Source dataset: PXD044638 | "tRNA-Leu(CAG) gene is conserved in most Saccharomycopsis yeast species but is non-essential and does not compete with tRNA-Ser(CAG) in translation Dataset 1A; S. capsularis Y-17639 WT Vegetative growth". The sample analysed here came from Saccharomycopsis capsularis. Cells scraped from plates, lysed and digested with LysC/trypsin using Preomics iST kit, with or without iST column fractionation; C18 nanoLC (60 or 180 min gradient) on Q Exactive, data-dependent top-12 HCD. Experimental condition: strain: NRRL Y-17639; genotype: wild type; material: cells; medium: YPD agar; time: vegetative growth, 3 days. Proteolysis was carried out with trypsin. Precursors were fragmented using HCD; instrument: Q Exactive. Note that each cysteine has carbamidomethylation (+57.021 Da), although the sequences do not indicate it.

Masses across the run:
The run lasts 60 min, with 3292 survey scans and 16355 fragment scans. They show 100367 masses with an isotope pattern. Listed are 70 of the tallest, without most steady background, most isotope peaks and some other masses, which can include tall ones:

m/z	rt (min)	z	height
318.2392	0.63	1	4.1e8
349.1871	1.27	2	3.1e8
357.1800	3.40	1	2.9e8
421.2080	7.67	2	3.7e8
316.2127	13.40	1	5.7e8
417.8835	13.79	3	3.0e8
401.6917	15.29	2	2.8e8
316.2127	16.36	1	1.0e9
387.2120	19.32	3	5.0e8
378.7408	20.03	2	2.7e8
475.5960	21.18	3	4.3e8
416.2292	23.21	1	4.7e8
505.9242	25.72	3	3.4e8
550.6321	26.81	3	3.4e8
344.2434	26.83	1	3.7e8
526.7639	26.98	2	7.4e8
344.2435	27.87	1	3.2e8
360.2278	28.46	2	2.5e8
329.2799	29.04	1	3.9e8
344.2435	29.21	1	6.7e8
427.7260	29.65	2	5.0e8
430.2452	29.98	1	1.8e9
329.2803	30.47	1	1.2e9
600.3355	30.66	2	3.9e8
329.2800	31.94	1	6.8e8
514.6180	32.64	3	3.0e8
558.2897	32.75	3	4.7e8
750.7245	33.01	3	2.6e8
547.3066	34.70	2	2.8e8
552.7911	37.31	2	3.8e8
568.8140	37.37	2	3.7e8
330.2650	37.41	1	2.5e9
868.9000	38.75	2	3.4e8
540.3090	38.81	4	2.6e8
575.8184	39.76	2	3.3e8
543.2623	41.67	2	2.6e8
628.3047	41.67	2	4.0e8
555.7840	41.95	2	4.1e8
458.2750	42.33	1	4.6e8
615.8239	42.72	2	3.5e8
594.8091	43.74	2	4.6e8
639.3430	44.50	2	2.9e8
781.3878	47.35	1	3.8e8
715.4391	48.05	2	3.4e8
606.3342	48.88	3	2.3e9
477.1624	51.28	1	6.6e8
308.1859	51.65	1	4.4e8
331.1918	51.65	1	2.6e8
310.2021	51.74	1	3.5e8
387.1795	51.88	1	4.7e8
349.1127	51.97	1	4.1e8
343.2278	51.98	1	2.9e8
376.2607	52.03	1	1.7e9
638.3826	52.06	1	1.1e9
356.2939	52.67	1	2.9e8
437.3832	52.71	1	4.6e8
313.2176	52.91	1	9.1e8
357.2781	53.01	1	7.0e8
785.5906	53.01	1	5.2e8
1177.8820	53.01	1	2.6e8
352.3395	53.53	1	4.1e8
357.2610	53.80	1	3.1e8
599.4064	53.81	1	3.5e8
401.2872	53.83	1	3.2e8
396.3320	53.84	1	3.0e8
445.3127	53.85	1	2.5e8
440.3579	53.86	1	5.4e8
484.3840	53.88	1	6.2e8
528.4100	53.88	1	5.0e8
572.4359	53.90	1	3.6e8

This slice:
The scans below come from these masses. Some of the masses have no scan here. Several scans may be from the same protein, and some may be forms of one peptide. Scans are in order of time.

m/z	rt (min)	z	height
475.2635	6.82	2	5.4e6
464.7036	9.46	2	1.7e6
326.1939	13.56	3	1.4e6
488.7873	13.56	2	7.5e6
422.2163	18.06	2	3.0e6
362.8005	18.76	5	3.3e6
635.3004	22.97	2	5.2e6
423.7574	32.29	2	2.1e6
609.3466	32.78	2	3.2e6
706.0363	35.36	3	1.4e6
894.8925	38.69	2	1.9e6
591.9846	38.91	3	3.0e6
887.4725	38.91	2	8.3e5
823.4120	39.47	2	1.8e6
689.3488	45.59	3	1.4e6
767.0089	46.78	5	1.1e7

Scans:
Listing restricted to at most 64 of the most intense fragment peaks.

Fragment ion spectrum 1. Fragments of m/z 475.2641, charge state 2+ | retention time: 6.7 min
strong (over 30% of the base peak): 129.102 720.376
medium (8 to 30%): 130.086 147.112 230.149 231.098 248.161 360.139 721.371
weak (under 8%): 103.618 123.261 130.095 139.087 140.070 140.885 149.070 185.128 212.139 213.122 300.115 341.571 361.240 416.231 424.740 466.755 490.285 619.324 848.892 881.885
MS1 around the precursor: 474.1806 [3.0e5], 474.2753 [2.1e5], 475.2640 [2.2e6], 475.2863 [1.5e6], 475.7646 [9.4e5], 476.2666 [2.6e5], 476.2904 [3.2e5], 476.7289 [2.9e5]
Putative peptide: TKTEELTK (99%)
What each peak is: y1-H2O at 129.10, y1-NH3 at 130.09, y1 at 147.11, b2-H2O at 212.14, b2-NH3 at 213.12, b2 at 230.15, int. TE at 231.10, y2 at 248.16, int. TEE at 360.14, y3 at 361.24, y7-NH3²⁺ at 416.23, y7²⁺ at 424.74, p-NH3²⁺ at 466.76, y4 at 490.29, y5 at 619.32, y6 at 720.38

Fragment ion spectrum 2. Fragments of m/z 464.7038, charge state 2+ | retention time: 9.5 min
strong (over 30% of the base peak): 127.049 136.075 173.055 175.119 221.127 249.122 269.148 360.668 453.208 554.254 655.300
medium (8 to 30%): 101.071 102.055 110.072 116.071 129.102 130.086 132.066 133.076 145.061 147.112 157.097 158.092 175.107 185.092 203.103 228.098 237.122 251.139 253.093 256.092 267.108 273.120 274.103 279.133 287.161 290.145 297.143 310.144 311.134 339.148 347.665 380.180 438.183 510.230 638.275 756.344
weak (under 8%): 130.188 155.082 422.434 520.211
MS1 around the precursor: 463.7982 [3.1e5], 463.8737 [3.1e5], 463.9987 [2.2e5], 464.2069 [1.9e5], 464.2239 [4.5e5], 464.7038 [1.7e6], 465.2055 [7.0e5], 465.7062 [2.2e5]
Putative peptide: GDTTTYDR (99%)
What each peak is: imm. Y at 136.08, a2 at 145.06, y1-NH3 at 158.09, b2 at 173.06, int. TT-CO at 175.11, y1 at 175.12, int. TT-H2O at 185.09, int. TT at 203.10, b3-H2O at 256.09, y2-NH3 at 273.12, b3 at 274.10, y2 at 290.15, y3 at 453.21, y4 at 554.25, y5-NH3 at 638.28, y5 at 655.30, y6 at 756.34

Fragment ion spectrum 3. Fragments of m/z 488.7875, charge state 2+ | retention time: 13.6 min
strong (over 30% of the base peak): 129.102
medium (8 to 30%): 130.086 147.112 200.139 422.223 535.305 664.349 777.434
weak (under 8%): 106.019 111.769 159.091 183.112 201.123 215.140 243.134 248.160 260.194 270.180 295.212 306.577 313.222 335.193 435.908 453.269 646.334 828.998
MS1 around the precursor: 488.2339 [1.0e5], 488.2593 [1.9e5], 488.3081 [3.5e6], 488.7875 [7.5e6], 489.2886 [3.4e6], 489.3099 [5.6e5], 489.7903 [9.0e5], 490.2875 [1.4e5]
Putative peptide: AKIELSSTK (99%)
What each peak is: y1-H2O at 129.10, y1-NH3 at 130.09, y1 at 147.11, b2-NH3 at 183.11, b2 at 200.14, int. LS at 201.12, int. IE-CO at 215.14, int. IE at 243.13, y2 at 248.16, b3-H2O at 295.21, b3 at 313.22, y3 at 335.19, y4 at 422.22, y8²⁺ at 453.27, y5 at 535.31, y6-H2O at 646.33, y6 at 664.35, y7 at 777.43

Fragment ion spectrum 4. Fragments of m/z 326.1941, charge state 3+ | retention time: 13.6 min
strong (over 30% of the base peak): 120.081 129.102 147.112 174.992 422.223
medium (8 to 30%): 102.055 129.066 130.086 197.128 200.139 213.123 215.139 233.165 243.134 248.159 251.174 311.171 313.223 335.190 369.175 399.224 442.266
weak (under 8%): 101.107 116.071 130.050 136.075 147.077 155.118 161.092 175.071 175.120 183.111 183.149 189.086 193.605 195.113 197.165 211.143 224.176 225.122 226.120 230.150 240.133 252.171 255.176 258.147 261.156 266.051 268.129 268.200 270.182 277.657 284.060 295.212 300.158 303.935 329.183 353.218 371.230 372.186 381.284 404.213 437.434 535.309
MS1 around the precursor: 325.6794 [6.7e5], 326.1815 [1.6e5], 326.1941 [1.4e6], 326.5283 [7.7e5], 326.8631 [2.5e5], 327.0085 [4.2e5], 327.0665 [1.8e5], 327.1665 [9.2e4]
The same neutral mass as scan 3, in a different charge state and at about the same time. The peaks in common include that scan's b2, b3, y1, y2, y3, y4 and y5.
Putative peptide: AKIELSSTK (99%)
What each peak is: imm. K at 101.11, imm. E at 102.06, y2-NH3²⁺ at 116.07, y1-H2O at 129.10, y1-NH3 at 130.09, y1 at 147.11, b2-NH3 at 183.11, b2 at 200.14, b4-NH3²⁺ at 213.12, y2-H2O at 230.15, y2 at 248.16, b3-H2O at 295.21, b3 at 313.22, y3 at 335.19, int. KIE-H2O at 353.22, int. KIE at 371.23, y4-H2O at 404.21, y4 at 422.22, b4 at 442.27, y5 at 535.31

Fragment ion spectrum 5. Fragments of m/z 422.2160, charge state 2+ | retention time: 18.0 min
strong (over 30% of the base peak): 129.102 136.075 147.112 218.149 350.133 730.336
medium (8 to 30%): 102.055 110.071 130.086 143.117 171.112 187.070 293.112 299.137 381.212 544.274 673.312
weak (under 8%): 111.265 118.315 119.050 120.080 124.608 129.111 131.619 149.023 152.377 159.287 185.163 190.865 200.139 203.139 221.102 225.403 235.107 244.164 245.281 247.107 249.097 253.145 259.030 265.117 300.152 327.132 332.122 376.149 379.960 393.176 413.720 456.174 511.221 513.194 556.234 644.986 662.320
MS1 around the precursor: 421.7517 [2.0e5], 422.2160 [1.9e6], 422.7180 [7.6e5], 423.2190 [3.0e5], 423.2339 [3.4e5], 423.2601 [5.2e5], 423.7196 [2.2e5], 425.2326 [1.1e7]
Putative peptide: LGEYYAK (50%); else IGEYYAK (50%)
Leucine and isoleucine cannot be told apart here.
What each peak is (first sequence): imm. E at 102.06, y1-H2O at 129.10, y1-NH3 at 130.09, imm. Y at 136.08, a2 at 143.12, y1 at 147.11, b2 at 171.11, int. GE at 187.07, y2-H2O at 200.14, y2 at 218.15, int. YA at 235.11, int. EY-CO at 265.12, int. EY at 293.11, int. YY-CO at 299.14, b3 at 300.15, int. YY at 327.13, int. GEY-H2O at 332.12, int. GEY at 350.13, y3 at 381.21, int. EYY at 456.17, int. GEYY at 513.19, y4 at 544.27, y5 at 673.31, y6 at 730.34

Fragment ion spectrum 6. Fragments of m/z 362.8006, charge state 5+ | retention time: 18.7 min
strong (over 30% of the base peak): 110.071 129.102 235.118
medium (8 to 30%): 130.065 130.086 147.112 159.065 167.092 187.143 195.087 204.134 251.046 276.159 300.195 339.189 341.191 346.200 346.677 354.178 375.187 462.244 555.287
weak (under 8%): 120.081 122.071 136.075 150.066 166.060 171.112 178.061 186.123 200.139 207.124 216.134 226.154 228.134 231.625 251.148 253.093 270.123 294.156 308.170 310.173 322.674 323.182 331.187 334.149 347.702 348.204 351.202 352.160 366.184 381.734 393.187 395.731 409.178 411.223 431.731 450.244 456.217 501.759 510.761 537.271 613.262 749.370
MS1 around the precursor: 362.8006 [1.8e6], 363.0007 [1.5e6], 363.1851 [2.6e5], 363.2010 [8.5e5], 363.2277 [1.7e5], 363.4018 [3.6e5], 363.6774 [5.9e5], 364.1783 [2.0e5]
Putative peptide: no reliable match

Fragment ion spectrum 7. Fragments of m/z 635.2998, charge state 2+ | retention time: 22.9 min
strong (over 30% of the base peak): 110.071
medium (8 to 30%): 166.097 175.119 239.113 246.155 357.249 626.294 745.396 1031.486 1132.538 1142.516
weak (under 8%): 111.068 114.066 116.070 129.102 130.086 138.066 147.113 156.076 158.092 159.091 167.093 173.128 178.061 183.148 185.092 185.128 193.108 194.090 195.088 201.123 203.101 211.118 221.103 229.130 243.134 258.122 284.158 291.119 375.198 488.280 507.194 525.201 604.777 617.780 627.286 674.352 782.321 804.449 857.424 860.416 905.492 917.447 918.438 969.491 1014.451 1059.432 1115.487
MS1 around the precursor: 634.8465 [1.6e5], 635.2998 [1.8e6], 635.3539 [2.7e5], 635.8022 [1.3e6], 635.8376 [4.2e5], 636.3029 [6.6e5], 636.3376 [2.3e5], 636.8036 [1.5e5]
Putative peptide: not identified

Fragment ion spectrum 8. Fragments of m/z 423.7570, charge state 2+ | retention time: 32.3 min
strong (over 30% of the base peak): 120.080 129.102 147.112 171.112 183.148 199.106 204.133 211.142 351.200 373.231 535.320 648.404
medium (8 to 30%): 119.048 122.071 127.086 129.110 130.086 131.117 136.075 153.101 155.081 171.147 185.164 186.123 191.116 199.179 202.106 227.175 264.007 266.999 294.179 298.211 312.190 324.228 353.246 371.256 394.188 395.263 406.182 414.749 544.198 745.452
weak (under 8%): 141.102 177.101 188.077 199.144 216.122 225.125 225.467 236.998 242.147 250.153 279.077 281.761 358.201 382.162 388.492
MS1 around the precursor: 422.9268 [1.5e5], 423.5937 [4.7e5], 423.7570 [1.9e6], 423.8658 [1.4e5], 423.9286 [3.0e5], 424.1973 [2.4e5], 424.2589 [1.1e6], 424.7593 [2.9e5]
Putative peptide: TPLIAFGK (99%)
What each peak is: imm. F at 120.08, y1-H2O at 129.10, y1-NH3 at 130.09, y1 at 147.11, a2 at 171.11, int. PL-CO at 183.15, y2-H2O at 186.12, b2 at 199.11, int. LI-CO at 199.18, y2 at 204.13, int. PL at 211.14, int. LI at 227.18, b3-H2O at 294.18, int. LIA at 298.21, b3 at 312.19, int. PLI at 324.23, y3 at 351.20, y7²⁺ at 373.23, int. PLIA at 395.26, p-H2O²⁺ at 414.75, y5 at 535.32, y6 at 648.40, y7 at 745.45

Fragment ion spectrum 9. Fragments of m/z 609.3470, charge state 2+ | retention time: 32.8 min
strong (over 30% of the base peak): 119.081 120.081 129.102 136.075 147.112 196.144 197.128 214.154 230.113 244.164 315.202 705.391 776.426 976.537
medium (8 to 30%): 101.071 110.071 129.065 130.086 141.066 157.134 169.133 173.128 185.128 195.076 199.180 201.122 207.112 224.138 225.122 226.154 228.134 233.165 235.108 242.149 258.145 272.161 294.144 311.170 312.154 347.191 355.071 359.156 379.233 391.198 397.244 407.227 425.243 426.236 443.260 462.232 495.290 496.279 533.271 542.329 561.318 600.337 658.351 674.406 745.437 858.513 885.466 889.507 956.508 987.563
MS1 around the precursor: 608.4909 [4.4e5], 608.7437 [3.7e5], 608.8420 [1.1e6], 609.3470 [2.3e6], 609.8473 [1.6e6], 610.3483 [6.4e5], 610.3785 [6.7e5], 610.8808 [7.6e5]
Putative peptide: QLSLAYVQAPK (99%)
What each peak is: a1 at 101.07, y1-H2O at 129.10, y1-NH3 at 130.09, imm. Y at 136.08, y1 at 147.11, int. LA-CO at 157.13, int. LS-CO at 173.13, int. LA at 185.13, int. LS at 201.12, int. AY-CO at 207.11, a2 at 214.15, b2-H2O at 224.14, b2-NH3 at 225.12, y2-H2O at 226.15, int. VQ at 228.13, int. AY at 235.11, b2 at 242.15, y2 at 244.16, int. SLA at 272.16, b3-H2O at 311.17, b3-NH3 at 312.15, y3 at 315.20, int. YVQ at 391.20, y4-NH3 at 426.24, y4 at 443.26, int. AYVQ at 462.23, b5-H2O at 495.29, b5-NH3 at 496.28, y5 at 542.33, p-H2O²⁺ at 600.34, b6-H2O at 658.35, y6 at 705.39, y7 at 776.43, y8 at 889.51, b9-H2O at 956.51, y9 at 976.54

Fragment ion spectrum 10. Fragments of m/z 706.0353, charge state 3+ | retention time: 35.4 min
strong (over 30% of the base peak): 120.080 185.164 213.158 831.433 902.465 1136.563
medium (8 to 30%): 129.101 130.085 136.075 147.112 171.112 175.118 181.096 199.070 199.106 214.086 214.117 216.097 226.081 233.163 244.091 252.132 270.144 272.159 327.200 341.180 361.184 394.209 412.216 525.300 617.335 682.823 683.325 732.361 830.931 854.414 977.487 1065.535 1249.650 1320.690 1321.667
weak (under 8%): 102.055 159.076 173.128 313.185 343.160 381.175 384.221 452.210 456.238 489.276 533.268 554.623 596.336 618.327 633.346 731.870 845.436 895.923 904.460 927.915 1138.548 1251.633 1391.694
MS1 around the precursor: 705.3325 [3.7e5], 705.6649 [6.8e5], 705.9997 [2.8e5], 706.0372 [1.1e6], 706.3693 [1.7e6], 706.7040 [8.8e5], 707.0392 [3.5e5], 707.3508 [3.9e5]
Putative peptide: IVNEPTAAAIAYGLDQKGER (99%)
What each peak is: imm. E at 102.06, imm. Y at 136.08, int. GL at 171.11, y1 at 175.12, y3²⁺ at 181.10, a2 at 185.16, int. PT at 199.11, b2 at 213.16, int. VN at 214.12, int. NE-CO at 216.10, int. NE-H2O at 226.08, int. NE at 244.09, int. PTA-H2O at 252.13, int. PTA at 270.14, b3 at 327.20, int. PTAA at 341.18, int. VNE at 343.16, y3 at 361.18, int. PTAAA at 412.22, b4 at 456.24, y4 at 489.28, int. PTAAAI at 525.30, y9²⁺ at 533.27, y5 at 617.34, y6 at 732.36, y16²⁺ at 830.93, y16²⁺ iso1 at 831.43, y7 at 845.44, y8 at 902.47, y9 at 1065.54, y10 at 1136.56, y11 at 1249.65, y12 at 1320.69

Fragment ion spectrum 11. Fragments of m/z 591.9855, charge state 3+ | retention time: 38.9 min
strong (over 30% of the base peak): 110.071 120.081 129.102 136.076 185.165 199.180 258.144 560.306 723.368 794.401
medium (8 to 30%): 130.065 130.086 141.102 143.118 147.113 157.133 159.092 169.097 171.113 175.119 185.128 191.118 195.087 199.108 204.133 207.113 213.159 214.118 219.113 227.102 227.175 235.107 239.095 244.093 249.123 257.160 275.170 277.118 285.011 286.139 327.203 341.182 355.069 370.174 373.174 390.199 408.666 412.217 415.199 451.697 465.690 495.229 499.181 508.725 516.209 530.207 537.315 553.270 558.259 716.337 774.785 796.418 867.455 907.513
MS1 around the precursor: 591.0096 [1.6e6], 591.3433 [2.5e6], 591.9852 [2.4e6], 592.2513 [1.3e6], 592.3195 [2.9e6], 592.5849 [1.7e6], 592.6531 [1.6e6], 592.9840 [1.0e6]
Against scan 10, the neutral mass is about 342.15 Da lighter. The peaks in common include scan 10's b2 and b3. Moved by the same mass: that scan's y8 to 560.31 (y5 here), y10 to 794.40 (y7 here).
Putative peptide: IVNEPTAAAIAYGLDQK (99%)
What each peak is: y1-H2O at 129.10, y1-NH3 at 130.09, imm. Y at 136.08, y1 at 147.11, a2 at 185.17, b2 at 213.16, int. AAA at 214.12, y2-H2O at 257.16, y2-NH3 at 258.14, y2 at 275.17, int. GLD at 286.14, b3 at 327.20, int. PTAA at 341.18, y3-NH3 at 373.17, y3 at 390.20, int. PTAAA at 412.22, y5 at 560.31, y6 at 723.37, y7 at 794.40, b8 at 796.42, b9 at 867.46

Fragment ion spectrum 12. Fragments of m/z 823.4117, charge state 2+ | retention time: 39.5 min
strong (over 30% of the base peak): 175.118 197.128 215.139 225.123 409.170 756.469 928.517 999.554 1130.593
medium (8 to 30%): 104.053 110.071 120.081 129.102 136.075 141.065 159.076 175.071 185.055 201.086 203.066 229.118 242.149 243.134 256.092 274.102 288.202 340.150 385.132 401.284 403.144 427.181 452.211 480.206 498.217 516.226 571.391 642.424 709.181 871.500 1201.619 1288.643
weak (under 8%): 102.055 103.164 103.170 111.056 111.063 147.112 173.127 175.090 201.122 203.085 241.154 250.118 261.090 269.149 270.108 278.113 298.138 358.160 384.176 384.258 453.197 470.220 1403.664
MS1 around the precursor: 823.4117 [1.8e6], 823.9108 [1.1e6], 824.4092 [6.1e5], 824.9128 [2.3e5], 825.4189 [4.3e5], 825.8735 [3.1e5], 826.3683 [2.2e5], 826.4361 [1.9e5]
Putative peptide: ELDSAMAGDNAGILLR (99%)
What each peak is: a1 at 102.06, imm. M at 104.05, int. SA-H2O at 141.07, int. SA at 159.08, int. DS-CO at 175.07, int. AM-CO at 175.09, y1 at 175.12, int. DS-H2O at 185.06, int. LD-CO at 201.12, int. DS at 203.07, int. AM at 203.09, a2 at 215.14, b2-H2O at 225.12, int. LD at 229.12, int. AGI at 242.15, b2 at 243.13, int. DSA-H2O at 256.09, int. DSA at 274.10, y2 at 288.20, b3-H2O at 340.15, b3 at 358.16, y3-NH3 at 384.26, y3 at 401.28, b4-H2O at 427.18, b5-H2O at 498.22, b5 at 516.23, y5 at 571.39, y6 at 642.42, y7 at 756.47, y8 at 871.50, y9 at 928.52, y10 at 999.55, y11 at 1130.59, y12 at 1201.62, y13 at 1288.64

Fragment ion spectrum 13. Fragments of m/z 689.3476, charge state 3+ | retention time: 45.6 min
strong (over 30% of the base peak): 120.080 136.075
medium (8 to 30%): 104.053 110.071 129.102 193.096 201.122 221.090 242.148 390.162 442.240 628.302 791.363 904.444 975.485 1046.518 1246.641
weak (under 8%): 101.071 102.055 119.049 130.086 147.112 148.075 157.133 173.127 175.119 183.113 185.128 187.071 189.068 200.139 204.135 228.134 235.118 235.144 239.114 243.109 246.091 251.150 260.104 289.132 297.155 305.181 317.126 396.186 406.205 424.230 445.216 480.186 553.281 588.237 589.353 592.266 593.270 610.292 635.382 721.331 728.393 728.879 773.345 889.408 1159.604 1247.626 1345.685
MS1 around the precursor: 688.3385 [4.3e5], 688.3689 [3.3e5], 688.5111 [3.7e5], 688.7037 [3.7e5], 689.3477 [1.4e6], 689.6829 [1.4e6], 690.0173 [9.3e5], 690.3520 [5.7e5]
Putative peptide: YGMGALQVSIAAIYGEHTGK (99%)
What each peak is: imm. Q at 101.07, imm. E at 102.06, imm. M at 104.05, imm. H at 110.07, y1-H2O at 129.10, y1-NH3 at 130.09, imm. Y at 136.08, y1 at 147.11, int. AL-CO at 157.13, int. SI-CO at 173.13, int. SI-H2O at 183.11, int. AL at 185.13, int. GE at 187.07, int. GM at 189.07, a2 at 193.10, int. QV-CO at 200.14, int. SI at 201.12, y2 at 204.14, b2 at 221.09, int. QV at 228.13, int. HT at 239.11, int. LQ at 242.15, int. GMG at 246.09, int. MGA at 260.10, y3 at 305.18, int. GMGA at 317.13, y7²⁺ at 396.19, y4-H2O at 424.23, y4 at 442.24, b5 at 480.19, b6 at 593.27, y6-H2O at 610.29, y6 at 628.30, b7 at 721.33, y14-NH3²⁺ at 728.88, y7-H2O at 773.35, y7 at 791.36, b9-H2O at 889.41, y8 at 904.44, y9 at 975.49, y10 at 1046.52, y11 at 1159.60, y12 at 1246.64, y13 at 1345.69

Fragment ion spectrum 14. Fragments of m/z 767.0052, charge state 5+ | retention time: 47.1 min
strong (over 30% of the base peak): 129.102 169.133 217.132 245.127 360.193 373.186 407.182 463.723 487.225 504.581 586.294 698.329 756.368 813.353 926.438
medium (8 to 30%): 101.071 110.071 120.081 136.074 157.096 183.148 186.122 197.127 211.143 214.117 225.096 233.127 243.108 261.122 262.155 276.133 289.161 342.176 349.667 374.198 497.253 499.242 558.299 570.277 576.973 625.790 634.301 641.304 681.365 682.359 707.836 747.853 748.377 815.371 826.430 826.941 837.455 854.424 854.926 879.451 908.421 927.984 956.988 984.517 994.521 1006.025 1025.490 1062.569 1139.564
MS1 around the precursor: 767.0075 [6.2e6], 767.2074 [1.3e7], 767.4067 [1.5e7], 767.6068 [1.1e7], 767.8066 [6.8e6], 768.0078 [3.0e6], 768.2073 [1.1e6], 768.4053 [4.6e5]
Putative peptide: none found

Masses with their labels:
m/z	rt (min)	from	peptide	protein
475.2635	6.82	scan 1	TKTEELTK	Hsp70 family ATPase (A0AAV5QP65)
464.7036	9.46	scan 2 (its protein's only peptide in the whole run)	GDTTTYDR	GH16 domain-containing protein (A0AAV5QEK6) (rests on one peptide)
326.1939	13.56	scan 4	AKIELSSTK	Hsp70 family ATPase (A0AAV5QP65)
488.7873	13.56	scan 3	AKIELSSTK	Hsp70 family ATPase (A0AAV5QP65)
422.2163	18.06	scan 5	LGEYYAK (I or L uncertain)	Proteasome regulatory particle lid subunit (A0AAV5QH15)
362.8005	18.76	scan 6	not assigned	-
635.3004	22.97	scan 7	not assigned	-
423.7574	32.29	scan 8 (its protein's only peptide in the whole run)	TPLIAFGK	GPI ethanolamine phosphate transferase 1 (A0AAV5QHK0) (rests on one peptide)
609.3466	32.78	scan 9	QLSLAYVQAPK	Endonuclease LCL3 (A0AAV5QN32)
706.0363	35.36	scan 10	IVNEPTAAAIAYGLDQKGER	Endoplasmic reticulum chaperone BIP (A0AAV5QRU0)
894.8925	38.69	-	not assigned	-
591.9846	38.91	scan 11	IVNEPTAAAIAYGLDQK	Endoplasmic reticulum chaperone BIP (A0AAV5QRU0)
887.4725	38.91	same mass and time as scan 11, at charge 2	IVNEPTAAAIAYGLDQK	Endoplasmic reticulum chaperone BIP (A0AAV5QRU0)
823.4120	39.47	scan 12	ELDSAMAGDNAGILLR	Elongation factor Tu (A0AAV5QQH5)
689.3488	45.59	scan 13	YGMGALQVSIAAIYGEHTGK	Phosphatidyl synthase (A0AAV5QQN8)
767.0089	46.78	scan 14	not assigned	-

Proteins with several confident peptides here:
- Scans 1, 3 and 4: 2 peptides of Hsp70 family ATPase (DASC09_040250, A0AAV5QP65, Saccharomycopsis crataegensis). These scans cover residues 289-297 and 614-621 of its 644 residues.
- Scans 10 and 11: 2 peptides of Endoplasmic reticulum chaperone BIP (DASC09_044940, A0AAV5QRU0, Saccharomycopsis crataegensis). These scans cover residues 213-232 of its 675 residues.